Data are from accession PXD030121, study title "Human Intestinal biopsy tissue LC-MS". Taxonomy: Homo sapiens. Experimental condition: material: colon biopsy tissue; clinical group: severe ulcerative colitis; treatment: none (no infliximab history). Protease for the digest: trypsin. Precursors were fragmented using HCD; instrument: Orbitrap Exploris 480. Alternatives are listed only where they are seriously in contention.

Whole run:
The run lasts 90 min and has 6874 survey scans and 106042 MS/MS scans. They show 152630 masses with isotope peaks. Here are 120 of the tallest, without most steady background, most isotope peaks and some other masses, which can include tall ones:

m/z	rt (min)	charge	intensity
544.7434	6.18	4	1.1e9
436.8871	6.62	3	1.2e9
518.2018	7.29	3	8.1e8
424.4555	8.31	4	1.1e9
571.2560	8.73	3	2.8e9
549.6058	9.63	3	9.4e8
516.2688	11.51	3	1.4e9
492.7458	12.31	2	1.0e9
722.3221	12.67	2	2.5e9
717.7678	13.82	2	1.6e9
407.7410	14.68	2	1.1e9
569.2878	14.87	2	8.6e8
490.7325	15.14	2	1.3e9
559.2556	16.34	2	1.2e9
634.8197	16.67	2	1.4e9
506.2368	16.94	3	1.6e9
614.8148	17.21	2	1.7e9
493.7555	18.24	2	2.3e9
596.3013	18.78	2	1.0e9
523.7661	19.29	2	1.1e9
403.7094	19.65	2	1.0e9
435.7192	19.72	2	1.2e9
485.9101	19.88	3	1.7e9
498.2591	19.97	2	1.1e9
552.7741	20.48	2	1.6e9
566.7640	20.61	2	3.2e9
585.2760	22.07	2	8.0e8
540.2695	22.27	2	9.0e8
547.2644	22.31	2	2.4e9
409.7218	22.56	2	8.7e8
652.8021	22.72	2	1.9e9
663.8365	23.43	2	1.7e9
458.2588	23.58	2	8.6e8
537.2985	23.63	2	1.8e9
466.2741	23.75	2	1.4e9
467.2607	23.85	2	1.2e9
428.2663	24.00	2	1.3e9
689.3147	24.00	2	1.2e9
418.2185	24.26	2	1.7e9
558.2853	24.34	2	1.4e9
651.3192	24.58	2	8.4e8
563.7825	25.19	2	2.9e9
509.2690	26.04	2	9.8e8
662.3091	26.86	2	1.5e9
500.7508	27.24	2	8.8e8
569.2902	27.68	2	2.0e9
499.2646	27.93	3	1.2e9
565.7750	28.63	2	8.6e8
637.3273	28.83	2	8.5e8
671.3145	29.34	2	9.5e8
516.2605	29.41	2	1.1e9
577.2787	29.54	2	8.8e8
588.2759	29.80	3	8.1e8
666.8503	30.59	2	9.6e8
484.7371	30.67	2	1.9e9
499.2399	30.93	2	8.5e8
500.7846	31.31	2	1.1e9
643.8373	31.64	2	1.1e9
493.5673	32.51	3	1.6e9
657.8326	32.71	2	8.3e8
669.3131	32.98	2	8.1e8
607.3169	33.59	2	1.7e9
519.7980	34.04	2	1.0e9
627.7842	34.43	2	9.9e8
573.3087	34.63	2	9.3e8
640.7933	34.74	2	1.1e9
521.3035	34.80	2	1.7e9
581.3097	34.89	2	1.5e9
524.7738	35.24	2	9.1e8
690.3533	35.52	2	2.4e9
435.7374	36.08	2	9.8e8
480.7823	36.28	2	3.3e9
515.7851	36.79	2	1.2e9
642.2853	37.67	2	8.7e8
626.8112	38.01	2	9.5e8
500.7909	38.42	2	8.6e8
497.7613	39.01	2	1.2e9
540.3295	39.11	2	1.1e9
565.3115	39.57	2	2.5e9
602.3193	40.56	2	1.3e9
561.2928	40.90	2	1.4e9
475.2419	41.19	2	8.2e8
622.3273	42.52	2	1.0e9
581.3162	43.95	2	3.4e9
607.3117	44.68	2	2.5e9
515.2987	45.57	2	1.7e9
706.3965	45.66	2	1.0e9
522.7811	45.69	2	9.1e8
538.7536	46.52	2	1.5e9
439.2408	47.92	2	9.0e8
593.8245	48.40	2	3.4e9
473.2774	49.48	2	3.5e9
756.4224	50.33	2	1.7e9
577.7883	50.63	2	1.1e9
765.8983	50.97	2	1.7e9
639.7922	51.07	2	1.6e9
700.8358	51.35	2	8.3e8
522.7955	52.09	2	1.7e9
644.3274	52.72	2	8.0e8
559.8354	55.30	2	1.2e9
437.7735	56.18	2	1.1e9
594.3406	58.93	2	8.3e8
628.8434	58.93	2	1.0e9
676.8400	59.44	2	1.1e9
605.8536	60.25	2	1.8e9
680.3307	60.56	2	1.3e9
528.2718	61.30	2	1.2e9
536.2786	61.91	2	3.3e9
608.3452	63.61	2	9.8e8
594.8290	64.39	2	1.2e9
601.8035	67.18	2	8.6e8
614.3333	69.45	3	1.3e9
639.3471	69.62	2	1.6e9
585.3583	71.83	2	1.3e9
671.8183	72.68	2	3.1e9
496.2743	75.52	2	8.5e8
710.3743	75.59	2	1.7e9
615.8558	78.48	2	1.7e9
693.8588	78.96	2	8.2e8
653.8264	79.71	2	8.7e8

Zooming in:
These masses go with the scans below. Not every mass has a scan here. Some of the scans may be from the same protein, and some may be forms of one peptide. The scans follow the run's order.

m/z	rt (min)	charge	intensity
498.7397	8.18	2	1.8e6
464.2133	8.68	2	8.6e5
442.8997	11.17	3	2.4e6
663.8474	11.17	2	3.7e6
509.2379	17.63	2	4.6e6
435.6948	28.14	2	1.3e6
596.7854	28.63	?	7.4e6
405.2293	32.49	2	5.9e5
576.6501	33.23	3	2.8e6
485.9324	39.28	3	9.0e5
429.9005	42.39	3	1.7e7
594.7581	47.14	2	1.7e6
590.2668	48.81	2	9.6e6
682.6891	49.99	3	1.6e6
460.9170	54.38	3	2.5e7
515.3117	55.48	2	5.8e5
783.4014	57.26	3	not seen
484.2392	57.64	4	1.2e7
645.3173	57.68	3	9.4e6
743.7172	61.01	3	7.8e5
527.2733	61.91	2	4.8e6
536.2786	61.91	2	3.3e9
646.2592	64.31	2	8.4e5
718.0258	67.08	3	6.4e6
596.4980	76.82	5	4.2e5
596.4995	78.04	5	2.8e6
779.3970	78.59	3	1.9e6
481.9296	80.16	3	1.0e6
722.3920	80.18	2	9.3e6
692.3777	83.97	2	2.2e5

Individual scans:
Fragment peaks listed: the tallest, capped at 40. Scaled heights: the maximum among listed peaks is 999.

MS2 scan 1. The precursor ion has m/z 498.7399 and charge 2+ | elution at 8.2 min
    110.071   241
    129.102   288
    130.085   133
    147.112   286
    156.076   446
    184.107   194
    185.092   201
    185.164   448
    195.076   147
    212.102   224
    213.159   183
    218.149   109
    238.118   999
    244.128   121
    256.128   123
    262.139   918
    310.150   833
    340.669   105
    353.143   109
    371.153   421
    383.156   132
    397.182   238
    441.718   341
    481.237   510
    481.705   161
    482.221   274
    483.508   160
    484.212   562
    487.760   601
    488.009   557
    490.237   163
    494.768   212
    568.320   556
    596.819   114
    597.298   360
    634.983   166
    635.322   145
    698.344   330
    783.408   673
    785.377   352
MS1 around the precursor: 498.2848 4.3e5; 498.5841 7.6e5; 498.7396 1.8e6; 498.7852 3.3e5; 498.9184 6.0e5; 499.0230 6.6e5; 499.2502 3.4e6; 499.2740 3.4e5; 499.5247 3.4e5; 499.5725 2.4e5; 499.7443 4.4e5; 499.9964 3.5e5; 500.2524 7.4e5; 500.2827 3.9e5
Peptide matches: {"NPSTISSPGH": 0.99}
Source protein: Regenerating islet-derived protein 3-alpha (REG3A, Q06141)
Annotation:
    110.071   241 <imm. H>
    129.102   288 <?>
    130.085   133 <?>
    147.112   286 <?>
    156.076   446 <y1>
    184.107   194 <a2>
    185.092   201 <?>
    185.164   448 <?>
    195.076   147 <b2-NH3>
    212.102   224 <b2>
    213.159   183 <?>
    218.149   109 <?>
    238.118   999 <?>
    244.128   121 <?>
    256.128   123 <?>
    262.139   918 <?>
    310.150   833 <y3>
    340.669   105 <y7-H2O 2+>
    353.143   109 <?>
    371.153   421 <?>
    383.156   132 <b4-NH3>
    397.182   238 <y4>
    441.718   341 <y9 2+>
    481.237   510 <?>
    481.705   161 <?>
    482.221   274 <?>
    483.508   160 <?>
    484.212   562 <y5>
    487.760   601 <?>
    488.009   557 <?>
    490.237   163 <?>
    494.768   212 <?>
    568.320   556 <?>
    596.819   114 <?>
    597.298   360 <y6>
    634.983   166 <?>
    635.322   145 <?>
    698.344   330 <y7>
    783.408   673 <?>
    785.377   352 <y8>

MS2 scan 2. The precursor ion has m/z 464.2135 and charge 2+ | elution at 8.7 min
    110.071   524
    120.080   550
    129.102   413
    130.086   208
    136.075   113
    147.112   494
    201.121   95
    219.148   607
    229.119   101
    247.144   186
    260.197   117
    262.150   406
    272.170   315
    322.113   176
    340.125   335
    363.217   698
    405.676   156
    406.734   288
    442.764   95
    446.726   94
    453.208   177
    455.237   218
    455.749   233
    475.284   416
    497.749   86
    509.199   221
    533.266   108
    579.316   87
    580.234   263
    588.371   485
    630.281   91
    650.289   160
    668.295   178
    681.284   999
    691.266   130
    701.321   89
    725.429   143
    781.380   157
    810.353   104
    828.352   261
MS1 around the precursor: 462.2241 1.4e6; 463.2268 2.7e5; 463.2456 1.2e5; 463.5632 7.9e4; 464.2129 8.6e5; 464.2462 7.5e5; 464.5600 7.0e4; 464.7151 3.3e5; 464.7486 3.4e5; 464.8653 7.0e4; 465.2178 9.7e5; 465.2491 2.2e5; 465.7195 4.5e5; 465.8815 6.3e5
Peptide matches: {"VFTASC(cam)DK": 0.99}
Source protein: mRNA export factor RAE1 (RAE1, P78406)
Annotation:
    110.071   524 <?>
    120.080   550 <imm. F>
    129.102   413 <y1-H2O>
    130.086   208 <y1-NH3>
    136.075   113 <?>
    147.112   494 <y1>
    201.121   95 <?>
    219.148   607 <a2>
    229.119   101 <?>
    247.144   186 <b2>
    260.197   117 <?>
    262.150   406 <?>
    272.170   315 <?>
    322.113   176 <?>
    340.125   335 <?>
    363.217   698 <?>
    405.676   156 <y7-H2O 2+>
    406.734   288 <?>
    442.764   95 <?>
    446.726   94 <?>
    453.208   177 <?>
    455.237   218 <?>
    455.749   233 <?>
    475.284   416 <?>
    497.749   86 <?>
    509.199   221 <y4>
    533.266   108 <?>
    579.316   87 <?>
    580.234   263 <y5>
    588.371   485 <?>
    630.281   91 <?>
    650.289   160 <?>
    668.295   178 <?>
    681.284   999 <y6>
    691.266   130 <?>
    701.321   89 <?>
    725.429   143 <?>
    781.380   157 <?>
    810.353   104 <?>
    828.352   261 <y7>

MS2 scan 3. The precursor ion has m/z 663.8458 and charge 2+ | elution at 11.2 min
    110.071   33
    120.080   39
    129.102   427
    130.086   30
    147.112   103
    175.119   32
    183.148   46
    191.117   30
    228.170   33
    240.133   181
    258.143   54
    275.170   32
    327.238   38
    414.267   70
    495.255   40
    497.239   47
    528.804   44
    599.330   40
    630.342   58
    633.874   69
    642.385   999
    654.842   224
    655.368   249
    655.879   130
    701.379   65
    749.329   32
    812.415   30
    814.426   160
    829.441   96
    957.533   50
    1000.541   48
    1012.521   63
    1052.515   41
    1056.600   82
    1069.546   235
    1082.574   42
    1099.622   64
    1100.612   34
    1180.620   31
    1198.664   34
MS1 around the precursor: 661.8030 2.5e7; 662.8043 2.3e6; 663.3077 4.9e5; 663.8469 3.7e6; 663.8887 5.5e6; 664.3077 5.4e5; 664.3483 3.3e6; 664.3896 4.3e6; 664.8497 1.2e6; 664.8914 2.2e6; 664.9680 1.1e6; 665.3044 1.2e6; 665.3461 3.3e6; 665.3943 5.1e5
Peptide matches: {"EKGPTPEEAIQK": 0.99}
Source protein: Charged multivesicular body protein 4a (CHMP4A, Q9BY43)
Annotation:
    110.071   33 <?>
    120.080   39 <?>
    129.102   427 <y1-H2O>
    130.086   30 <y1-NH3>
    147.112   103 <y1>
    175.119   32 <?>
    183.148   46 <?>
    191.117   30 <?>
    228.170   33 <?>
    240.133   181 <b2-H2O>
    258.143   54 <b2>
    275.170   32 <y2>
    327.238   38 <?>
    414.267   70 <?>
    495.255   40 <b5-H2O>
    497.239   47 <?>
    528.804   44 <?>
    599.330   40 <y11 2+>
    630.342   58 <?>
    633.874   69 <?>
    642.385   999 <?>
    654.842   224 <prec-H2O 2+>
    655.368   249 <?>
    655.879   130 <?>
    701.379   65 <?>
    749.329   32 <?>
    812.415   30 <?>
    814.426   160 <y7>
    829.441   96 <?>
    957.533   50 <?>
    1000.541   48 <?>
    1012.521   63 <y9>
    1052.515   41 <b10>
    1056.600   82 <?>
    1069.546   235 <y10>
    1082.574   42 <?>
    1099.622   64 <?>
    1100.612   34 <?>
    1180.620   31 <y11-NH3>
    1198.664   34 <?>

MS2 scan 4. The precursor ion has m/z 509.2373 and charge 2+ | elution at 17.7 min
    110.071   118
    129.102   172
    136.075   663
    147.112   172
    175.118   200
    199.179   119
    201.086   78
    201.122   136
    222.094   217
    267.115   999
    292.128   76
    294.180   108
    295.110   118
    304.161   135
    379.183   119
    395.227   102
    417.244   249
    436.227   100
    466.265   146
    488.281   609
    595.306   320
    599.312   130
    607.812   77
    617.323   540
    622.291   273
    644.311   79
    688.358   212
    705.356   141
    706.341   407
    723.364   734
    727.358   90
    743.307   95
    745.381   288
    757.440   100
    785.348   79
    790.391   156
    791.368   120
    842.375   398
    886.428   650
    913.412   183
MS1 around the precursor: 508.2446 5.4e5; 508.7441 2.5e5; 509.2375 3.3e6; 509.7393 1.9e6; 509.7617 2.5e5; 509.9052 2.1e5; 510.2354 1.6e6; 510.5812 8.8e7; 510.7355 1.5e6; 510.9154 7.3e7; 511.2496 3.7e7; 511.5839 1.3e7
Peptide matches: {"MYQEATFK": 0.99}
Source protein: Serpin B9 (SERPINB9, P50453)
Annotation:
    110.071   118 <?>
    129.102   172 <y1-H2O>
    136.075   663 <imm. Y>
    147.112   172 <y1>
    175.118   200 <?>
    199.179   119 <?>
    201.086   78 <internal EA>
    201.122   136 <?>
    222.094   217 <?>
    267.115   999 <a2>
    292.128   76 <internal YQ>
    294.180   108 <y2>
    295.110   118 <b2>
    304.161   135 <?>
    379.183   119 <?>
    395.227   102 <y3>
    417.244   249 <?>
    436.227   100 <?>
    466.265   146 <y4>
    488.281   609 <?>
    595.306   320 <y5>
    599.312   130 <?>
    607.812   77 <?>
    617.323   540 <?>
    622.291   273 <?>
    644.311   79 <?>
    688.358   212 <?>
    705.356   141 <y6-H2O>
    706.341   407 <y6-NH3>
    723.364   734 <y6>
    727.358   90 <?>
    743.307   95 <?>
    745.381   288 <?>
    757.440   100 <?>
    785.348   79 <?>
    790.391   156 <?>
    791.368   120 <?>
    842.375   398 <?>
    886.428   650 <y7>
    913.412   183 <?>

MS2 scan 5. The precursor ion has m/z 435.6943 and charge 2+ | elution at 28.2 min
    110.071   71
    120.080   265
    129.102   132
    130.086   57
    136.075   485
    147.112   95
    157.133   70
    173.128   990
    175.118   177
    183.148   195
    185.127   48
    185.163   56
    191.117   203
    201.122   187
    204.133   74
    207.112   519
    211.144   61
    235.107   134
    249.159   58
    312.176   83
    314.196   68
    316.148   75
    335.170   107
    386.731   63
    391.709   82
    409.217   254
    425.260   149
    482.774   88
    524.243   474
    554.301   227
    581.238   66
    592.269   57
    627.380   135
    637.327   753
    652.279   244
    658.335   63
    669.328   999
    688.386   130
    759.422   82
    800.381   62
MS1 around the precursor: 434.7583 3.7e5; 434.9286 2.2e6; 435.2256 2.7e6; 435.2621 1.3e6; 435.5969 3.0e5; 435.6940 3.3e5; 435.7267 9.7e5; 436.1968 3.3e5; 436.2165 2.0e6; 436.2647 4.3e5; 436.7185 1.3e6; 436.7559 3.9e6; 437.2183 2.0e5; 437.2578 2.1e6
Peptide matches: {"AFADMMGK": 0.90}
Source protein: Receptor activity-modifying protein 3 (RAMP3, O60896)
Annotation:
    110.071   71 <?>
    120.080   265 <imm. F>
    129.102   132 <y1-H2O>
    130.086   57 <y1-NH3>
    136.075   485 <?>
    147.112   95 <y1>
    157.133   70 <?>
    173.128   990 <?>
    175.118   177 <?>
    183.148   195 <?>
    185.127   48 <?>
    185.163   56 <?>
    191.117   203 <a2>
    201.122   187 <?>
    204.133   74 <y2>
    207.112   519 <?>
    211.144   61 <?>
    235.107   134 <?>
    249.159   58 <?>
    312.176   83 <?>
    314.196   68 <?>
    316.148   75 <?>
    335.170   107 <y3>
    386.731   63 <?>
    391.709   82 <?>
    409.217   254 <?>
    425.260   149 <?>
    482.774   88 <?>
    524.243   474 <?>
    554.301   227 <?>
    581.238   66 <y5>
    592.269   57 <?>
    627.380   135 <?>
    637.327   753 <?>
    652.279   244 <y6>
    658.335   63 <?>
    669.328   999 <?>
    688.386   130 <?>
    759.422   82 <?>
    800.381   62 <?>

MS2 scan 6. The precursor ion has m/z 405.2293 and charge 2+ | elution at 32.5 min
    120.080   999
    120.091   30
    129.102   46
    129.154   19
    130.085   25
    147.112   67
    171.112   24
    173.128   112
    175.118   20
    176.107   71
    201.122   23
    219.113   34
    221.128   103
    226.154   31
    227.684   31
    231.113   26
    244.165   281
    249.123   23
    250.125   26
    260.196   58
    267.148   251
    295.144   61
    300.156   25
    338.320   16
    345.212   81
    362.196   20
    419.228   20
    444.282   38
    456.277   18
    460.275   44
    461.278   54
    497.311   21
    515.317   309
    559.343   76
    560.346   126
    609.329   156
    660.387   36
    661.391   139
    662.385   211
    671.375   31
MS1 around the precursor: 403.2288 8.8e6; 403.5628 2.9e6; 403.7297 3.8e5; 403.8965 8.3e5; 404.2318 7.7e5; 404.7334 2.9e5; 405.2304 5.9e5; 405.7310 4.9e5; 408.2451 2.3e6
Peptide matches: {"FFLGTPK": 0.98}
Source protein: Endoplasmic reticulum transmembrane helix translocase (ATP13A1, Q9HD20)
Annotation:
    120.080   999 <imm. F>
    120.091   30 <?>
    129.102   46 <y1-H2O>
    129.154   19 <?>
    130.085   25 <y1-NH3>
    147.112   67 <y1>
    171.112   24 <internal LG>
    173.128   112 <?>
    175.118   20 <?>
    176.107   71 <?>
    201.122   23 <?>
    219.113   34 <?>
    221.128   103 <?>
    226.154   31 <y2-H2O>
    227.684   31 <?>
    231.113   26 <?>
    244.165   281 <y2>
    249.123   23 <?>
    250.125   26 <?>
    260.196   58 <?>
    267.148   251 <a2>
    295.144   61 <b2>
    300.156   25 <?>
    338.320   16 <?>
    345.212   81 <y3>
    362.196   20 <?>
    419.228   20 <internal FLGT>
    444.282   38 <?>
    456.277   18 <?>
    460.275   44 <?>
    461.278   54 <?>
    497.311   21 <y5-H2O>
    515.317   309 <y5>
    559.343   76 <?>
    560.346   126 <?>
    609.329   156 <?>
    660.387   36 <?>
    661.391   139 <?>
    662.385   211 <y6>
    671.375   31 <?>

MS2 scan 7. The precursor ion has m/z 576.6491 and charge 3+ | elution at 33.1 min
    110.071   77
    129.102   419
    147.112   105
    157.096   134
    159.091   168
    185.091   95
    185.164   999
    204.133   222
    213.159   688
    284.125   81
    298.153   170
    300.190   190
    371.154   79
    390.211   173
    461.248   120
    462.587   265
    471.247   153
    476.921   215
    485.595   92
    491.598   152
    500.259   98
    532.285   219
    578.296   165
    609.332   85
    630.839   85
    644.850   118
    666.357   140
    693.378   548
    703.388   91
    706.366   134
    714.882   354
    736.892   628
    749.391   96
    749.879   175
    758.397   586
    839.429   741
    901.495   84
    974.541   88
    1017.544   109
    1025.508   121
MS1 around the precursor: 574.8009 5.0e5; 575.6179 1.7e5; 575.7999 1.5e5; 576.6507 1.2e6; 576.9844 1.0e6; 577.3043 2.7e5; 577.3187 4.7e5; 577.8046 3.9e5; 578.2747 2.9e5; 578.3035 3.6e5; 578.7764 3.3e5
Peptide matches: {"VLSPADKTNVK(carb)AAWGK": 0.85}
Source protein: Hemoglobin subunit alpha (HBA1, P69905) (or a close relative)
Annotation:
    110.071   77 <?>
    129.102   419 <y1-H2O>
    147.112   105 <y1>
    157.096   134 <internal SP-CO>
    159.091   168 <imm. W>
    185.091   95 <internal SP>
    185.164   999 <a2>
    204.133   222 <y2>
    213.159   688 <b2>
    284.125   81 <internal PAD>
    298.153   170 <?>
    300.190   190 <b3>
    371.154   79 <internal SPAD>
    390.211   173 <y3>
    461.248   120 <y4>
    462.587   265 <?>
    471.247   153 <?>
    476.921   215 <y13 3+>
    485.595   92 <?>
    491.598   152 <?>
    500.259   98 <internal K(carb)AAW>
    532.285   219 <y5>
    578.296   165 <?>
    609.332   85 <?>
    630.839   85 <y11 2+>
    644.850   118 <?>
    666.357   140 <y12 2+>
    693.378   548 <?>
    703.388   91 <y6>
    706.366   134 <y13-NH3 2+>
    714.882   354 <y13 2+>
    736.892   628 <?>
    749.391   96 <y14-H2O 2+>
    749.879   175 <y14-NH3 2+>
    758.397   586 <y14 2+>
    839.429   741 <?>
    901.495   84 <?>
    974.541   88 <?>
    1017.544   109 <y9>
    1025.508   121 <?>

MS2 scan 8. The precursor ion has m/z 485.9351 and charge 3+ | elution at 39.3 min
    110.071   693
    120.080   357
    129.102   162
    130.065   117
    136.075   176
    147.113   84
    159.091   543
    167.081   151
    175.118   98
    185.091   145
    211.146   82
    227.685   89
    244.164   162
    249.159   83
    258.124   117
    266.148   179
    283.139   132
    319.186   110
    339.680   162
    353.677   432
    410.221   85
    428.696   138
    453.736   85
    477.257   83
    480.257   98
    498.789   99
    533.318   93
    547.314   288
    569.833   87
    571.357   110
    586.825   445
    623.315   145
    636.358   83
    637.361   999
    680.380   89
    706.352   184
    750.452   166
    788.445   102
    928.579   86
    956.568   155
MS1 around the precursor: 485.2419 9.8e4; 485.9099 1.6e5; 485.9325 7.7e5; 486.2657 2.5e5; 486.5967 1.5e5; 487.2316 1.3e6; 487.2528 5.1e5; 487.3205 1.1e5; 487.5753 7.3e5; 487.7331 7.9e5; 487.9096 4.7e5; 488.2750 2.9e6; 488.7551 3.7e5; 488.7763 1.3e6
Peptide matches: {"PSVPSTHLPAGPAPK": 0.90}
Source protein: Charged multivesicular body protein 4a (CHMP4A, Q9BY43)
Annotation:
    110.071   693 <imm. H>
    120.080   357 <?>
    129.102   162 <y1-H2O>
    130.065   117 <?>
    136.075   176 <?>
    147.113   84 <y1>
    159.091   543 <?>
    167.081   151 <b2-H2O>
    175.118   98 <?>
    185.091   145 <b2>
    211.146   82 <internal LP>
    227.685   89 <?>
    244.164   162 <y2>
    249.159   83 <?>
    258.124   117 <?>
    266.148   179 <b3-H2O>
    283.139   132 <?>
    319.186   110 <y7 2+>
    339.680   162 <?>
    353.677   432 <b7 2+>
    410.221   85 <b8 2+>
    428.696   138 <?>
    453.736   85 <?>
    477.257   83 <?>
    480.257   98 <prec-NH3 3+>
    498.789   99 <?>
    533.318   93 <?>
    547.314   288 <?>
    569.833   87 <?>
    571.357   110 <?>
    586.825   445 <y12 2+>
    623.315   145 <?>
    636.358   83 <y13 2+>
    637.361   999 <y7>
    680.380   89 <?>
    706.352   184 <b7>
    750.452   166 <y8>
    788.445   102 <?>
    928.579   86 <?>
    956.568   155 <?>

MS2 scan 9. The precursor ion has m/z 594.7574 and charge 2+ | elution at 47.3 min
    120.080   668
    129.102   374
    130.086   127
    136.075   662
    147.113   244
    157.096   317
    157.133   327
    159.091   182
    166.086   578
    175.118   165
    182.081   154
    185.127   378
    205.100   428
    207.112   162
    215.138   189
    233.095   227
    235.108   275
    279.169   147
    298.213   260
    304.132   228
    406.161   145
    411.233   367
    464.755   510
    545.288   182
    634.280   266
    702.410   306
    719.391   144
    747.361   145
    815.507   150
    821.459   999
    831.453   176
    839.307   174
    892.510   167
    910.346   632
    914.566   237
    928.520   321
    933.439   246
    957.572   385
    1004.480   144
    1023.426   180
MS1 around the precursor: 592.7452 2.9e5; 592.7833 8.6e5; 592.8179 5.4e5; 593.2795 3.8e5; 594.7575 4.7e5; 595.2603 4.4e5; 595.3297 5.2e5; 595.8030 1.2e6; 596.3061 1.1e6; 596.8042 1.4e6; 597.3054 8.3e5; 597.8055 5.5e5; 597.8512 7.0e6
Peptide matches: {"AYGSHC(cam)YALF": 0.65}
Source protein: Regenerating islet-derived protein 3-alpha (REG3A, Q06141), if the peptide is right
Annotation:
    120.080   668 <imm. F>
    129.102   374 <?>
    130.086   127 <?>
    136.075   662 <imm. Y>
    147.113   244 <?>
    157.096   317 <?>
    157.133   327 <?>
    159.091   182 <?>
    166.086   578 <y1>
    175.118   165 <?>
    182.081   154 <?>
    185.127   378 <?>
    205.100   428 <?>
    207.112   162 <a2>
    215.138   189 <?>
    233.095   227 <?>
    235.108   275 <b2>
    279.169   147 <y2>
    298.213   260 <?>
    304.132   228 <?>
    406.161   145 <?>
    411.233   367 <?>
    464.755   510 <?>
    545.288   182 <?>
    634.280   266 <?>
    702.410   306 <?>
    719.391   144 <?>
    747.361   145 <?>
    815.507   150 <?>
    821.459   999 <?>
    831.453   176 <?>
    839.307   174 <b7>
    892.510   167 <?>
    910.346   632 <b8>
    914.566   237 <?>
    928.520   321 <?>
    933.439   246 <?>
    957.572   385 <?>
    1004.480   144 <?>
    1023.426   180 <b9>

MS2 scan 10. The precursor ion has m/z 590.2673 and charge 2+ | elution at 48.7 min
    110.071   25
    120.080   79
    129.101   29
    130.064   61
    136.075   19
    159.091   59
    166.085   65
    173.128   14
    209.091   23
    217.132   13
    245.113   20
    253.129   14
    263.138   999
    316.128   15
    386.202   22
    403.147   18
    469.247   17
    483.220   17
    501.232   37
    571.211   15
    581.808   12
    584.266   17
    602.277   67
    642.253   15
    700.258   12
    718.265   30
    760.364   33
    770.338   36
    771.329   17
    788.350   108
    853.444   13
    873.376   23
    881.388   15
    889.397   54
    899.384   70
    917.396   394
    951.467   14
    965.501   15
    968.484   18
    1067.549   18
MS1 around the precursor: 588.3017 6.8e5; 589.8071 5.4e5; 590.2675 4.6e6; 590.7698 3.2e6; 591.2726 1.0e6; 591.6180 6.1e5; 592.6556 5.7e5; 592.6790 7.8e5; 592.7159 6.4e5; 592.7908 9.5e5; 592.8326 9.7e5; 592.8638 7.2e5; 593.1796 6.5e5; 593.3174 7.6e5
Peptide matches: {"KAADDTWEPF": 0.99}
Source protein: Transthyretin (TTR, P02766)
Annotation:
    110.071   25 <?>
    120.080   79 <imm. F>
    129.101   29 <?>
    130.064   61 <?>
    136.075   19 <?>
    159.091   59 <imm. W>
    166.085   65 <y1>
    173.128   14 <?>
    209.091   23 <?>
    217.132   13 <?>
    245.113   20 <?>
    253.129   14 <?>
    263.138   999 <y2>
    316.128   15 <internal WE>
    386.202   22 <b4>
    403.147   18 <internal ADDT>
    469.247   17 <?>
    483.220   17 <b5-H2O>
    501.232   37 <b5>
    571.211   15 <?>
    581.808   12 <?>
    584.266   17 <b6-H2O>
    602.277   67 <b6>
    642.253   15 <?>
    700.258   12 <?>
    718.265   30 <?>
    760.364   33 <a7>
    770.338   36 <b7-H2O>
    771.329   17 <b7-NH3>
    788.350   108 <b7>
    853.444   13 <?>
    873.376   23 <?>
    881.388   15 <?>
    889.397   54 <a8>
    899.384   70 <b8-H2O>
    917.396   394 <b8>
    951.467   14 <?>
    965.501   15 <?>
    968.484   18 <?>
    1067.549   18 <?>

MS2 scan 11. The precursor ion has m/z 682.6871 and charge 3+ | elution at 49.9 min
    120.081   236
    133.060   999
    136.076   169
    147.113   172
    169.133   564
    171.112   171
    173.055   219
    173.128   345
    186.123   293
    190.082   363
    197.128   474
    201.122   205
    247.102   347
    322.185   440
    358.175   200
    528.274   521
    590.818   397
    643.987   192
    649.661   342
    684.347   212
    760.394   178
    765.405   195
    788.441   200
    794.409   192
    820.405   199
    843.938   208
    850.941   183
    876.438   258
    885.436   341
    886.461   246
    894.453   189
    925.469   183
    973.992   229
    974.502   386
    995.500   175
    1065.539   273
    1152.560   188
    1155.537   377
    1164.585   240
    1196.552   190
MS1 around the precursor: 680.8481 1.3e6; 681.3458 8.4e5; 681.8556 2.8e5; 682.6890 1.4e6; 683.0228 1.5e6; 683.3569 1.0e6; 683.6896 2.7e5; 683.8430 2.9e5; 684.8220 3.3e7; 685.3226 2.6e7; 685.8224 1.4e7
Peptide matches: {"VPVNWSHVNKPPYPALGGN": 0.99}
Source protein: Plastin-1 (PLS1, Q14651)
Annotation:
    120.081   236 <?>
    133.060   999 <y1>
    136.076   169 <imm. Y>
    147.113   172 <?>
    169.133   564 <a2>
    171.112   171 <internal LG>
    173.055   219 <y2-NH3>
    173.128   345 <?>
    186.123   293 <?>
    190.082   363 <y2>
    197.128   474 <b2>
    201.122   205 <?>
    247.102   347 <y3>
    322.185   440 <?>
    358.175   200 <internal PPY>
    528.274   521 <y6>
    590.818   397 <?>
    643.987   192 <?>
    649.661   342 <y18 3+>
    684.347   212 <?>
    760.394   178 <?>
    765.405   195 <?>
    788.441   200 <?>
    794.409   192 <?>
    820.405   199 <b7>
    843.938   208 <b15 2+>
    850.941   183 <?>
    876.438   258 <?>
    885.436   341 <y9>
    886.461   246 <?>
    894.453   189 <?>
    925.469   183 <y17 2+>
    973.992   229 <y18 2+>
    974.502   386 <y18 2+ isotope>
    995.500   175 <?>
    1065.539   273 <?>
    1152.560   188 <?>
    1155.537   377 <?>
    1164.585   240 <?>
    1196.552   190 <?>

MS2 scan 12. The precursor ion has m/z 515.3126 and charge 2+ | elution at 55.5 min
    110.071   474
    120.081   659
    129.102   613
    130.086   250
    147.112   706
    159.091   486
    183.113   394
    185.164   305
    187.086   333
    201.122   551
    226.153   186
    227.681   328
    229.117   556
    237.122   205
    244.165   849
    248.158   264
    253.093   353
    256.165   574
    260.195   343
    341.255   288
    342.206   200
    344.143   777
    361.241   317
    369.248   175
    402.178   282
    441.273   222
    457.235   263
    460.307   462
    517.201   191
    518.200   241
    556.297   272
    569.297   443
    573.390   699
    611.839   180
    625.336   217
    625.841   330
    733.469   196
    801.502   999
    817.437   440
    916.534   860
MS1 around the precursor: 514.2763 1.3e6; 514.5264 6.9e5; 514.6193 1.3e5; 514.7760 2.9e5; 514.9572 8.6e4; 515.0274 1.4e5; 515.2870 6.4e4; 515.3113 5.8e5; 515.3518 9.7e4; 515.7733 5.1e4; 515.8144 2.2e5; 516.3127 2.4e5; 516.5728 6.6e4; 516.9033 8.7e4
Peptide matches: {"LDDIIVLTK": 0.99}
Source protein: LysM and putative peptidoglycan-binding domain-containing protein 3 (LYSMD3, Q7Z3D4)
Annotation:
    110.071   474 <?>
    120.081   659 <?>
    129.102   613 <y1-H2O>
    130.086   250 <y1-NH3>
    147.112   706 <y1>
    159.091   486 <?>
    183.113   394 <?>
    185.164   305 <?>
    187.086   333 <?>
    201.122   551 <a2>
    226.153   186 <?>
    227.681   328 <?>
    229.117   556 <b2>
    237.122   205 <?>
    244.165   849 <?>
    248.158   264 <y2>
    253.093   353 <?>
    256.165   574 <?>
    260.195   343 <?>
    341.255   288 <?>
    342.206   200 <?>
    344.143   777 <b3>
    361.241   317 <y3>
    369.248   175 <?>
    402.178   282 <?>
    441.273   222 <?>
    457.235   263 <b4>
    460.307   462 <y4>
    517.201   191 <?>
    518.200   241 <?>
    556.297   272 <?>
    569.297   443 <?>
    573.390   699 <y5>
    611.839   180 <?>
    625.336   217 <?>
    625.841   330 <?>
    733.469   196 <?>
    801.502   999 <y7>
    817.437   440 <?>
    916.534   860 <y8>

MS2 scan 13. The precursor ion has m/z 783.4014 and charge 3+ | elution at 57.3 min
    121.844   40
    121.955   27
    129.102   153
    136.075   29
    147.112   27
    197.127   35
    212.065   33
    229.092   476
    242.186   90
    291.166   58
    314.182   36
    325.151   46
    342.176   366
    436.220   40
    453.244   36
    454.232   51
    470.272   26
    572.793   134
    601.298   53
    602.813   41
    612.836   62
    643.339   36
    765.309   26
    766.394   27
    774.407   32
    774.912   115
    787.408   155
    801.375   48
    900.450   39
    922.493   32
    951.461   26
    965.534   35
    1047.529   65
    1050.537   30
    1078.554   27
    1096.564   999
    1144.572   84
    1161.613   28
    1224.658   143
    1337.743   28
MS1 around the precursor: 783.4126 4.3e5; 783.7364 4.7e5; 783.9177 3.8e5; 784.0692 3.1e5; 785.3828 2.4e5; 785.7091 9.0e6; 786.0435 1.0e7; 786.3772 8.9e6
Peptide matches: unidentified

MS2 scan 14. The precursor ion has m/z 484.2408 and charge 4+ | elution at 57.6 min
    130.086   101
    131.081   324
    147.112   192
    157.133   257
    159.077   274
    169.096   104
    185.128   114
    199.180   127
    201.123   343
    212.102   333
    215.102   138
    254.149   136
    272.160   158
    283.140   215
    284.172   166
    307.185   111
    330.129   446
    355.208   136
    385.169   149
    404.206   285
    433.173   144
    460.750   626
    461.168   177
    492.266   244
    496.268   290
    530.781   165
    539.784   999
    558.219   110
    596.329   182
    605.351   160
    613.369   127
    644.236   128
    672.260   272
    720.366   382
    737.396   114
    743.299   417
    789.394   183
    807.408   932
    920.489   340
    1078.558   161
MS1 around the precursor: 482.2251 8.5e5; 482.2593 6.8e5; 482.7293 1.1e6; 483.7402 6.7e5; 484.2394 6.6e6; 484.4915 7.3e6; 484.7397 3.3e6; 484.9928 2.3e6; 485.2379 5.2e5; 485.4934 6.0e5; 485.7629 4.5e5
Peptide matches: {"VDDMPNALSALSDLHAHK": 0.99}
Source protein: Hemoglobin subunit alpha (HBA1, P69905) (or a close relative)
Annotation:
    130.086   101 <y1-NH3>
    131.081   324 <internal SA-CO>
    147.112   192 <y1>
    157.133   257 <internal AL-CO>
    159.077   274 <internal SA>
    169.096   104 <?>
    185.128   114 <internal AL>
    199.180   127 <?>
    201.123   343 <internal LS>
    212.102   333 <internal PN>
    215.102   138 <b2>
    254.149   136 <internal ALS-H2O>
    272.160   158 <internal ALS>
    283.140   215 <internal PNA>
    284.172   166 <y2>
    307.185   111 <?>
    330.129   446 <b3>
    355.208   136 <y3>
    385.169   149 <?>
    404.206   285 <y7 2+>
    433.173   144 <a4>
    460.750   626 <y8 2+>
    461.168   177 <b4>
    492.266   244 <y4>
    496.268   290 <y9 2+>
    530.781   165 <y10-H2O 2+>
    539.784   999 <y10 2+>
    558.219   110 <b5>
    596.329   182 <y11 2+>
    605.351   160 <y5>
    613.369   127 <?>
    644.236   128 <?>
    672.260   272 <b6>
    720.366   382 <?>
    737.396   114 <y14 2+>
    743.299   417 <b7>
    789.394   183 <y7-H2O>
    807.408   932 <y7>
    920.489   340 <y8>
    1078.558   161 <y10>

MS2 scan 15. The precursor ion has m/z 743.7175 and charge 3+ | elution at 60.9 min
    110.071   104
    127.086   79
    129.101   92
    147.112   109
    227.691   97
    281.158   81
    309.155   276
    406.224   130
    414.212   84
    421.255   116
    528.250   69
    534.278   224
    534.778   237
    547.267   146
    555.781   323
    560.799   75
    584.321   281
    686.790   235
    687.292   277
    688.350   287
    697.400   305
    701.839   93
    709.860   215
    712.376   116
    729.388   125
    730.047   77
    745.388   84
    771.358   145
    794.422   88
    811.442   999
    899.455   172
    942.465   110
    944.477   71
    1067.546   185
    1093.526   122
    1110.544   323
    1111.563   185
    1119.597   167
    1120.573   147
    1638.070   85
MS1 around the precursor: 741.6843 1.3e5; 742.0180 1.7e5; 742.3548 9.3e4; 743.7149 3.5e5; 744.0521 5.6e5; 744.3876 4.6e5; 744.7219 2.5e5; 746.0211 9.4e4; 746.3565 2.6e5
Peptide matches: {"VAIHYINPPNPAK(carb)DNFTFK": 0.40}
Source protein: mRNA export factor RAE1 (RAE1, P78406), if the peptide is right
Annotation:
    110.071   104 <imm. H>
    127.086   79 <?>
    129.101   92 <y1-H2O>
    147.112   109 <y1>
    227.691   97 <?>
    281.158   81 <?>
    309.155   276 <internal NPP>
    406.224   130 <b7 2+>
    414.212   84 <internal IHY>
    421.255   116 <b4>
    528.250   69 <internal HYIN>
    534.278   224 <?>
    534.778   237 <?>
    547.267   146 <y9-NH3 2+>
    555.781   323 <y9 2+>
    560.799   75 <?>
    584.321   281 <b5>
    686.790   235 <?>
    687.292   277 <?>
    688.350   287 <?>
    697.400   305 <b6>
    701.839   93 <?>
    709.860   215 <y12 2+>
    712.376   116 <?>
    729.388   125 <?>
    730.047   77 <?>
    745.388   84 <?>
    771.358   145 <y6>
    794.422   88 <b7-NH3>
    811.442   999 <b7>
    899.455   172 <?>
    942.465   110 <y7>
    944.477   71 <?>
    1067.546   185 <?>
    1093.526   122 <y9-NH3>
    1110.544   323 <y9>
    1111.563   185 <?>
    1119.597   167 <b10>
    1120.573   147 <?>
    1638.070   85 <?>

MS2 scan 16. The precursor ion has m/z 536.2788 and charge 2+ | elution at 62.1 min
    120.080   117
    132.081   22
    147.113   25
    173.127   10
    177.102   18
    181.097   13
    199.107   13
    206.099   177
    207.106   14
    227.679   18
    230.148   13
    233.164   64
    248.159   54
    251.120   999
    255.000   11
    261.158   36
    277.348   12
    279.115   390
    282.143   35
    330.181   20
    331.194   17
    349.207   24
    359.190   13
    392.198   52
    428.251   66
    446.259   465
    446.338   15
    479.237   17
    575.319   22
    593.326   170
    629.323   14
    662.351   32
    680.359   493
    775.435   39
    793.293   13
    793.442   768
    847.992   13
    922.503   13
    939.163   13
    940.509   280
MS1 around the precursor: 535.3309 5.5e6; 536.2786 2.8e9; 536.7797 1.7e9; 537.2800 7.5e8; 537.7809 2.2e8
Peptide matches: {"MFLSFPTTK": 0.99}
Source protein: Hemoglobin subunit alpha (HBA1, P69905) (or a close relative)
Annotation:
    120.080   117 <imm. F>
    132.081   22 <?>
    147.113   25 <y1>
    173.127   10 <?>
    177.102   18 <?>
    181.097   13 <internal PT-H2O>
    199.107   13 <internal PT>
    206.099   177 <?>
    207.106   14 <?>
    227.679   18 <?>
    230.148   13 <y2-H2O>
    233.164   64 <internal FL-CO>
    248.159   54 <y2>
    251.120   999 <a2>
    255.000   11 <?>
    261.158   36 <internal FL>
    277.348   12 <?>
    279.115   390 <b2>
    282.143   35 <?>
    330.181   20 <?>
    331.194   17 <y3-H2O>
    349.207   24 <y3>
    359.190   13 <?>
    392.198   52 <b3>
    428.251   66 <y4-H2O>
    446.259   465 <y4>
    446.338   15 <?>
    479.237   17 <?>
    575.319   22 <y5-H2O>
    593.326   170 <y5>
    629.323   14 <?>
    662.351   32 <y6-H2O>
    680.359   493 <y6>
    775.435   39 <y7-H2O>
    793.293   13 <?>
    793.442   768 <y7>
    847.992   13 <?>
    922.503   13 <y8-H2O>
    939.163   13 <?>
    940.509   280 <y8>

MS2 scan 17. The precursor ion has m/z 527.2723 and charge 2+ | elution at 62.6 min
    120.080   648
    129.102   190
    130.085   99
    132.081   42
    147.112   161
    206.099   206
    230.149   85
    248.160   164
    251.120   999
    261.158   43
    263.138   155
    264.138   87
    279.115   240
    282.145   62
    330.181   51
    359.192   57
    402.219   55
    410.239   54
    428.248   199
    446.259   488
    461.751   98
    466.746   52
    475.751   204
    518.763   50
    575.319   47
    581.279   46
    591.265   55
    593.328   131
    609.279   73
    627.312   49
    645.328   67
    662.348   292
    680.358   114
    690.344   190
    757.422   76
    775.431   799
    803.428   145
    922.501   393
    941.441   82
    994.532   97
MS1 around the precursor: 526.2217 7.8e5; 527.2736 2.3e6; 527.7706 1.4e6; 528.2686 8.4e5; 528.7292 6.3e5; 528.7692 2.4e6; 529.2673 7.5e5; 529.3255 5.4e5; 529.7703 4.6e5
Relative to scan 16, the neutral mass is about 18.01 Da lighter. Shared peaks include scan 16's b2, y1, y2, y4 and y5. Shifted by that mass: scan 16's y6 to 662.348, y7 to 775.431, y8 to 922.501.
Peptide matches: {"MFLS(-h2o)FPTTK": 0.70, "MFLSFPT(-h2o)TK": 0.15}
Too few site-determining ions to place the modification firmly.
Source protein: Hemoglobin subunit alpha (HBA1, P69905) (or a close relative)
Annotation (top candidate):
    120.080   648 <imm. F>
    129.102   190 <y1-H2O>
    130.085   99 <y1-NH3>
    132.081   42 <?>
    147.112   161 <y1>
    206.099   206 <?>
    230.149   85 <y2-H2O>
    248.160   164 <y2>
    251.120   999 <a2>
    261.158   43 <internal FL>
    263.138   155 <?>
    264.138   87 <?>
    279.115   240 <b2>
    282.145   62 <?>
    330.181   51 <internal FLS(-h2o)>
    359.192   57 <?>
    402.219   55 <?>
    410.239   54 <?>
    428.248   199 <y4-H2O>
    446.259   488 <y4>
    461.751   98 <y8 2+>
    466.746   52 <?>
    475.751   204 <?>
    518.763   50 <prec-NH3 2+>
    575.319   47 <y5-H2O>
    581.279   46 <?>
    591.265   55 <?>
    593.328   131 <y5>
    609.279   73 <?>
    627.312   49 <?>
    645.328   67 <y6-NH3>
    662.348   292 <y6>
    680.358   114 <?>
    690.344   190 <?>
    757.422   76 <y7-H2O>
    775.431   799 <y7>
    803.428   145 <?>
    922.501   393 <y8>
    941.441   82 <?>
    994.532   97 <?>

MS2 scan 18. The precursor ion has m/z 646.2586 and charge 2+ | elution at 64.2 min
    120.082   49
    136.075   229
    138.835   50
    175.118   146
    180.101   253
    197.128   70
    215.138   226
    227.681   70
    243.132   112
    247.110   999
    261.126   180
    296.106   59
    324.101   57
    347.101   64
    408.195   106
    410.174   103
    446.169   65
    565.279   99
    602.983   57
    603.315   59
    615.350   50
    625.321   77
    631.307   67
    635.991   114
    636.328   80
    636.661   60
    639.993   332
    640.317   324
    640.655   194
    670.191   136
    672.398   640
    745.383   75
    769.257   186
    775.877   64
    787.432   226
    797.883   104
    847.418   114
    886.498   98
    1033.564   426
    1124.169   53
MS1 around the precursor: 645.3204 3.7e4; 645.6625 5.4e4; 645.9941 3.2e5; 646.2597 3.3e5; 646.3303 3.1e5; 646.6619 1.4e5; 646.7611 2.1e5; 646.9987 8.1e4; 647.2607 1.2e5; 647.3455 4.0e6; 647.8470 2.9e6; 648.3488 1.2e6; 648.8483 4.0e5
Peptide matches: {"C(cam)YC(cam)ADVIYPM": 0.99}
Source protein: mRNA export factor RAE1 (RAE1, P78406)
Annotation:
    120.082   49 <?>
    136.075   229 <imm. Y>
    138.835   50 <?>
    175.118   146 <?>
    180.101   253 <?>
    197.128   70 <?>
    215.138   226 <?>
    227.681   70 <?>
    243.132   112 <?>
    247.110   999 <y2>
    261.126   180 <?>
    296.106   59 <a2>
    324.101   57 <b2>
    347.101   64 <internal C(cam)AD>
    408.195   106 <?>
    410.174   103 <y3>
    446.169   65 <internal C(cam)ADV>
    565.279   99 <?>
    602.983   57 <?>
    603.315   59 <?>
    615.350   50 <?>
    625.321   77 <?>
    631.307   67 <?>
    635.991   114 <?>
    636.328   80 <?>
    636.661   60 <?>
    639.993   332 <?>
    640.317   324 <?>
    640.655   194 <?>
    670.191   136 <b5>
    672.398   640 <?>
    745.383   75 <?>
    769.257   186 <b6>
    775.877   64 <?>
    787.432   226 <?>
    797.883   104 <?>
    847.418   114 <?>
    886.498   98 <?>
    1033.564   426 <?>
    1124.169   53 <?>

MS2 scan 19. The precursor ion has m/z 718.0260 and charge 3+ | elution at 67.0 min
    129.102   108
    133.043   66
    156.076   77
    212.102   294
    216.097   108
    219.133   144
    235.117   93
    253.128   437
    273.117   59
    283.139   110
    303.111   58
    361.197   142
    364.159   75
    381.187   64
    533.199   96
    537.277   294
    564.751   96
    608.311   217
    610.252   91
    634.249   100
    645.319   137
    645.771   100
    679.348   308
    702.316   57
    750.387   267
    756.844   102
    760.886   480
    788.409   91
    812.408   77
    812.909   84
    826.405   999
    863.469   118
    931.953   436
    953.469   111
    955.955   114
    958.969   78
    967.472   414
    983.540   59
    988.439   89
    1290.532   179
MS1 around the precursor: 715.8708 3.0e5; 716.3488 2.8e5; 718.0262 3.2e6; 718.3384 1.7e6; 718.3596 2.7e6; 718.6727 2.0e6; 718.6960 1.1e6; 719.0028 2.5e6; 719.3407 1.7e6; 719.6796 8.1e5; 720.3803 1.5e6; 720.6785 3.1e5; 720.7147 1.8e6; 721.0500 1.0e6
Peptide matches: {"KVADALTNAVAHVDDMPNALS": 0.90}
Source protein: Hemoglobin subunit alpha (HBA1, P69905) (or a close relative)
Annotation:
    129.102   108 <?>
    133.043   66 <?>
    156.076   77 <?>
    212.102   294 <?>
    216.097   108 <?>
    219.133   144 <y2>
    235.117   93 <?>
    253.128   437 <?>
    273.117   59 <?>
    283.139   110 <internal PNA>
    303.111   58 <?>
    361.197   142 <?>
    364.159   75 <?>
    381.187   64 <?>
    533.199   96 <?>
    537.277   294 <?>
    564.751   96 <?>
    608.311   217 <?>
    610.252   91 <?>
    634.249   100 <?>
    645.319   137 <?>
    645.771   100 <?>
    679.348   308 <?>
    702.316   57 <?>
    750.387   267 <?>
    756.844   102 <?>
    760.886   480 <b15 2+>
    788.409   91 <?>
    812.408   77 <?>
    812.909   84 <?>
    826.405   999 <b16 2+>
    863.469   118 <?>
    931.953   436 <b18 2+>
    953.469   111 <?>
    955.955   114 <?>
    958.969   78 <?>
    967.472   414 <b19 2+>
    983.540   59 <b10>
    988.439   89 <?>
    1290.532   179 <?>

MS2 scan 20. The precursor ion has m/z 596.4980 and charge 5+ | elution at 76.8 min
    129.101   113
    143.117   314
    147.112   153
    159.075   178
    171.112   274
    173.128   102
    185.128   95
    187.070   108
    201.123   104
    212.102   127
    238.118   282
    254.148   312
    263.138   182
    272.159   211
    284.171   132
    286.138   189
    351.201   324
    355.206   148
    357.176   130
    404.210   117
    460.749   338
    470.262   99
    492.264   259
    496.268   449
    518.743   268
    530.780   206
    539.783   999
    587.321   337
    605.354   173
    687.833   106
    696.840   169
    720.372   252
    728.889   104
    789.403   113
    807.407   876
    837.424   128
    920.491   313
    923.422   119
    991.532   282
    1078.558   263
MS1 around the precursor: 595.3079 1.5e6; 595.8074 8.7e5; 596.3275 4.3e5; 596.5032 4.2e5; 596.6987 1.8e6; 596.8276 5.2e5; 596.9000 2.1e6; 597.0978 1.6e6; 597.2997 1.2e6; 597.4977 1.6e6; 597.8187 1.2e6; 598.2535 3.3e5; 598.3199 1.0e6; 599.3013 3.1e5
Peptide matches: {"VADALT(-h2o)NAVAHVDDMPNALSALSDLHAHK": 0.30, "VADALTNAVAHVD(-h2o)DMPNALSALSDLHAHK": 0.25, "VADALTNAVAHVDD(-h2o)MPNALSALSDLHAHK": 0.25}
Too few site-determining ions to place the modification firmly.
Source protein: Hemoglobin subunit alpha (HBA1, P69905) (or a close relative), if the peptide is right
Annotation (top candidate):
    129.101   113 <y1-H2O>
    143.117   314 <a2>
    147.112   153 <y1>
    159.075   178 <internal SA>
    171.112   274 <b2>
    173.128   102 <internal LS-CO>
    185.128   95 <internal AL>
    187.070   108 <internal AD>
    201.123   104 <internal LS>
    212.102   127 <internal PN>
    238.118   282 <?>
    254.148   312 <internal ALS-H2O>
    263.138   182 <?>
    272.159   211 <internal ALS>
    284.171   132 <y2>
    286.138   189 <b3>
    351.201   324 <?>
    355.206   148 <y3>
    357.176   130 <b4>
    404.210   117 <y7 2+>
    460.749   338 <y8 2+>
    470.262   99 <b5>
    492.264   259 <y4>
    496.268   449 <y9 2+>
    518.743   268 <?>
    530.780   206 <y10-H2O 2+>
    539.783   999 <y10 2+>
    587.321   337 <y11-H2O 2+>
    605.354   173 <y5>
    687.833   106 <b14 2+>
    696.840   169 <?>
    720.372   252 <y6>
    728.889   104 <?>
    789.403   113 <y7-H2O>
    807.407   876 <y7>
    837.424   128 <?>
    920.491   313 <y8>
    923.422   119 <?>
    991.532   282 <y9>
    1078.558   263 <y10>

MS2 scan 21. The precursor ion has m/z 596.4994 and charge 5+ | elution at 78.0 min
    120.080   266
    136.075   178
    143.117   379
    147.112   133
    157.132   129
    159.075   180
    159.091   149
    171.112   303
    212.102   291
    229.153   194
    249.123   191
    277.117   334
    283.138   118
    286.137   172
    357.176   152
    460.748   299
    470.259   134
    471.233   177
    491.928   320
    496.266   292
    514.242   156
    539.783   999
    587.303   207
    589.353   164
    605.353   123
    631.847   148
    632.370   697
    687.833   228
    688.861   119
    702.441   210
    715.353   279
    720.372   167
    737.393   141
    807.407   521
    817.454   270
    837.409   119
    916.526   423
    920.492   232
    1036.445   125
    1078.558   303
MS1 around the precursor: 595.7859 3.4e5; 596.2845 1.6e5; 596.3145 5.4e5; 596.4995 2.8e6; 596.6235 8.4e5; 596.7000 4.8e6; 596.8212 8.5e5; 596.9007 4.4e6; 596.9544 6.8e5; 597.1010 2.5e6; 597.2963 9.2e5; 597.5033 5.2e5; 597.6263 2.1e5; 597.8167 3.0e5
Peptide matches: {"VADALT(-h2o)NAVAHVDDMPNALSALSDLHAHK": 0.30, "VADALTNAVAHVD(-h2o)DMPNALSALSDLHAHK": 0.25, "VADALTNAVAHVDD(-h2o)MPNALSALSDLHAHK": 0.25}
Too few site-determining ions to place the modification firmly.
Source protein: Hemoglobin subunit alpha (HBA1, P69905) (or a close relative)
Annotation (top candidate):
    120.080   266 <?>
    136.075   178 <?>
    143.117   379 <a2>
    147.112   133 <y1>
    157.132   129 <?>
    159.075   180 <internal SA>
    159.091   149 <?>
    171.112   303 <b2>
    212.102   291 <internal PN>
    229.153   194 <?>
    249.123   191 <?>
    277.117   334 <?>
    283.138   118 <internal PNA>
    286.137   172 <b3>
    357.176   152 <b4>
    460.748   299 <y8 2+>
    470.259   134 <b5>
    471.233   177 <?>
    491.928   320 <y14 3+>
    496.266   292 <y9 2+>
    514.242   156 <?>
    539.783   999 <y10 2+>
    587.303   207 <?>
    589.353   164 <?>
    605.353   123 <y5>
    631.847   148 <y12 2+>
    632.370   697 <?>
    687.833   228 <b14 2+>
    688.861   119 <y13 2+>
    702.441   210 <?>
    715.353   279 <?>
    720.372   167 <y6>
    737.393   141 <y14 2+>
    807.407   521 <y7>
    817.454   270 <?>
    837.409   119 <?>
    916.526   423 <?>
    920.492   232 <y8>
    1036.445   125 <?>
    1078.558   303 <y10>

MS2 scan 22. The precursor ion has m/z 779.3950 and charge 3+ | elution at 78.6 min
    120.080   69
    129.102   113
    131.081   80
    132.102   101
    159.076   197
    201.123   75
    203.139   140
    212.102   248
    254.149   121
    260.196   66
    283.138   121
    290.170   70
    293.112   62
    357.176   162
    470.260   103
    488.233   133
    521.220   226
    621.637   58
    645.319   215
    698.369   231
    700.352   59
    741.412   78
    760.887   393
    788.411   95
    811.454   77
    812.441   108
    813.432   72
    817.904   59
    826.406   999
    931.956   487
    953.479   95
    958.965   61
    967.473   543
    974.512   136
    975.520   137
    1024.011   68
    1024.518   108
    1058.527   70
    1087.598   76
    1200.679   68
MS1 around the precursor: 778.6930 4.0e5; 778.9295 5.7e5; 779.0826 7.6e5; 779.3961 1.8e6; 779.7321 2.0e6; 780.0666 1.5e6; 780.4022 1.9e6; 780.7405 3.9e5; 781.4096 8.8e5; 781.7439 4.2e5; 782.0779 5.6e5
Against scan 19, the neutral mass is about 184.11 Da heavier. Recurring here: that scan's b15 2+, b16 2+, b18 2+ and b19 2+.
Peptide matches: {"KVADALTNAVAHVDDMPNALSAL": 0.90}
Source protein: Hemoglobin subunit alpha (HBA1, P69905) (or a close relative)
Annotation:
    120.080   69 <?>
    129.102   113 <?>
    131.081   80 <internal SA-CO>
    132.102   101 <y1>
    159.076   197 <internal SA>
    201.123   75 <internal LS>
    203.139   140 <y2>
    212.102   248 <internal PN>
    254.149   121 <?>
    260.196   66 <?>
    283.138   121 <internal PNA>
    290.170   70 <y3>
    293.112   62 <?>
    357.176   162 <internal VADA>
    470.260   103 <?>
    488.233   133 <?>
    521.220   226 <?>
    621.637   58 <?>
    645.319   215 <?>
    698.369   231 <?>
    700.352   59 <?>
    741.412   78 <?>
    760.887   393 <b15 2+>
    788.411   95 <?>
    811.454   77 <?>
    812.441   108 <?>
    813.432   72 <?>
    817.904   59 <?>
    826.406   999 <b16 2+>
    931.956   487 <b18 2+>
    953.479   95 <y19-NH3 2+>
    958.965   61 <b19-NH3 2+>
    967.473   543 <b19 2+>
    974.512   136 <?>
    975.520   137 <?>
    1024.011   68 <b20 2+>
    1024.518   108 <b20 2+ isotope>
    1058.527   70 <b21-H2O 2+>
    1087.598   76 <?>
    1200.679   68 <?>

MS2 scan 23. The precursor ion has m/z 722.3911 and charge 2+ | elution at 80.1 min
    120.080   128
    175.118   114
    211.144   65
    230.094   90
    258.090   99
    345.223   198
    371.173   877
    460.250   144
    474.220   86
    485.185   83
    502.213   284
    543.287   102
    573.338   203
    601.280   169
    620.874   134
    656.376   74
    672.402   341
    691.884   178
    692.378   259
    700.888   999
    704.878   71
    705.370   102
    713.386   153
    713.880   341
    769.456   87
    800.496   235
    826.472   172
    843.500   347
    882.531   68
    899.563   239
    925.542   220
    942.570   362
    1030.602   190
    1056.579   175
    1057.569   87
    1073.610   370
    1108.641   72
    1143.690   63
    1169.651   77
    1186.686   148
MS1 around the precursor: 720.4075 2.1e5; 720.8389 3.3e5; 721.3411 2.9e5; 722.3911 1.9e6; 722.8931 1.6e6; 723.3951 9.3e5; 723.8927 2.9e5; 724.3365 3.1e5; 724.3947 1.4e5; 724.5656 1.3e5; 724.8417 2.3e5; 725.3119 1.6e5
Peptide matches: {"C(cam)PLMVK(carb)VLDAVR": 0.90}
Source protein: Transthyretin (TTR, P02766)
Annotation:
    120.080   128 <?>
    175.118   114 <y1>
    211.144   65 <internal PL>
    230.094   90 <a2>
    258.090   99 <b2>
    345.223   198 <y3>
    371.173   877 <b3>
    460.250   144 <y4>
    474.220   86 <a4>
    485.185   83 <?>
    502.213   284 <b4>
    543.287   102 <?>
    573.338   203 <y5>
    601.280   169 <b5>
    620.874   134 <?>
    656.376   74 <?>
    672.402   341 <y6>
    691.884   178 <?>
    692.378   259 <?>
    700.888   999 <?>
    704.878   71 <?>
    705.370   102 <?>
    713.386   153 <prec-H2O 2+>
    713.880   341 <prec-NH3 2+>
    769.456   87 <?>
    800.496   235 <?>
    826.472   172 <y7-NH3>
    843.500   347 <y7>
    882.531   68 <?>
    899.563   239 <?>
    925.542   220 <y8-NH3>
    942.570   362 <y8>
    1030.602   190 <?>
    1056.579   175 <y9-NH3>
    1057.569   87 <?>
    1073.610   370 <y9>
    1108.641   72 <?>
    1143.690   63 <?>
    1169.651   77 <?>
    1186.686   148 <y10>

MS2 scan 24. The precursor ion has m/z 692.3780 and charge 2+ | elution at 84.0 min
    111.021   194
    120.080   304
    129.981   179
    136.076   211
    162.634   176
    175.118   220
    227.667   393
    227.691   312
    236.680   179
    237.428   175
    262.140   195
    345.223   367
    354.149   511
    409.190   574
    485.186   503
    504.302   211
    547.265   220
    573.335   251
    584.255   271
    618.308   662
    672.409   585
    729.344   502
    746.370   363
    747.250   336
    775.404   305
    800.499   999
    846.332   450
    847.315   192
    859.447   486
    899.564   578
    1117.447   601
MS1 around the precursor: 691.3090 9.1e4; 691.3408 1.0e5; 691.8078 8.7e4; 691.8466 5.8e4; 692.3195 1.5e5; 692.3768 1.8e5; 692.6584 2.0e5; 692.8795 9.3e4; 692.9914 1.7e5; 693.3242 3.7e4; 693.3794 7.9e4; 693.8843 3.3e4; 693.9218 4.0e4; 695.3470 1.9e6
Compared with scan 23, this peptide measures about 60.03 Da lighter. Shared peaks include that scan's y1, y3, y5 and y6.
Peptide matches: {"C(pyrocam)PLMVKVLDAVR": 0.70}
Source protein: Transthyretin (TTR, P02766), if the peptide is right
Annotation:
    111.021   194 <?>
    120.080   304 <?>
    129.981   179 <?>
    136.076   211 <?>
    162.634   176 <?>
    175.118   220 <y1>
    227.667   393 <?>
    227.691   312 <?>
    236.680   179 <?>
    237.428   175 <?>
    262.140   195 <?>
    345.223   367 <y3>
    354.149   511 <b3>
    409.190   574 <?>
    485.186   503 <b4>
    504.302   211 <?>
    547.265   220 <b10-NH3 2+>
    573.335   251 <y5>
    584.255   271 <b5>
    618.308   662 <?>
    672.409   585 <y6>
    729.344   502 <?>
    746.370   363 <?>
    747.250   336 <?>
    775.404   305 <?>
    800.499   999 <y7>
    846.332   450 <?>
    847.315   192 <?>
    859.447   486 <?>
    899.564   578 <y8>
    1117.447   601 <?>

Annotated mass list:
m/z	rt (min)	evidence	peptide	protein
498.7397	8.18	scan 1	NPSTISSPGH	REG3A
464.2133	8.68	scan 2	VFTASC(cam)DK	RAE1
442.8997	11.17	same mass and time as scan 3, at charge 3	EKGPTPEEAIQK	CHMP4A
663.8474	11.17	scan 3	EKGPTPEEAIQK	CHMP4A
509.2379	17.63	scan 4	MYQEATFK	SERPINB9
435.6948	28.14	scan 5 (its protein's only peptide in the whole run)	AFADMMGK	RAMP3 (rests on one peptide)
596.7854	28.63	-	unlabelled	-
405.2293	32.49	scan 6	FFLGTPK	ATP13A1
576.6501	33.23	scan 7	VLSPADKTNVK(carb)AAWGK	HBA1 (or a close relative)
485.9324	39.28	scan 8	PSVPSTHLPAGPAPK	CHMP4A
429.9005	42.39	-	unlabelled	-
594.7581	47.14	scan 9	AYGSHC(cam)YALF (uncertain)	REG3A, if the peptide is right
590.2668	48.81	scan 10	KAADDTWEPF	TTR
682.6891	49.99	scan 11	VPVNWSHVNKPPYPALGGN	PLS1
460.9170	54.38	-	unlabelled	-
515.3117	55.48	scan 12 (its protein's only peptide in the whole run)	LDDIIVLTK	LYSMD3 (rests on one peptide)
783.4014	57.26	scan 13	unlabelled	-
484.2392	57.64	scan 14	VDDMPNALSALSDLHAHK	HBA1 (or a close relative)
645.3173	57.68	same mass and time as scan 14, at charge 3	VDDMPNALSALSDLHAHK	HBA1 (or a close relative)
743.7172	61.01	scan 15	VAIHYINPPNPAK(carb)DNFTFK (only a guess)	RAE1, if the peptide is right
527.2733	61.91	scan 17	MFLS(-h2o)FPTTK (site uncertain)	HBA1 (or a close relative)
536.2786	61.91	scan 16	MFLSFPTTK	HBA1 (or a close relative)
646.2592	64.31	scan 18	C(cam)YC(cam)ADVIYPM	RAE1
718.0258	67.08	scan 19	KVADALTNAVAHVDDMPNALS	HBA1 (or a close relative)
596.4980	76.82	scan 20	VADALT(-h2o)NAVAHVDDMPNALSALSDLHAHK (only a guess)	HBA1 (or a close relative), if the peptide is right
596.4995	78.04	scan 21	VADALT(-h2o)NAVAHVDDMPNALSALSDLHAHK (site uncertain)	HBA1 (or a close relative)
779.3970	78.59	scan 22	KVADALTNAVAHVDDMPNALSAL	HBA1 (or a close relative)
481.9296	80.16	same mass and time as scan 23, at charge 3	C(cam)PLMVK(carb)VLDAVR	TTR
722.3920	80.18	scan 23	C(cam)PLMVK(carb)VLDAVR	TTR
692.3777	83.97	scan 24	C(pyrocam)PLMVKVLDAVR (uncertain)	TTR, if the peptide is right

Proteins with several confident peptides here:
- Scans 2 and 18: 2 peptides of mRNA export factor RAE1 (RAE1, P78406). These scans cover residues 101-108 and 173-182 of its 368 residues. Scan 15 may belong here too.
- Scans 3 and 8: 2 peptides of Charged multivesicular body protein 4a (CHMP4A, Q9BY43). These scans cover residues 14-25 and 192-206 of its 222 residues.
- Scans 7, 14, 16, 17, 19, 21 and 22: 6 peptides of Hemoglobin subunit alpha (HBA1, P69905). These scans cover residues 2-17, 33-41 and 62-91 of its 142 residues. Scan 20 may belong here too.
- Scans 10 and 23: 2 peptides of Transthyretin (TTR, P02766). These scans cover residues 30-41 and 55-64 of its 147 residues. Scan 24 may belong here too.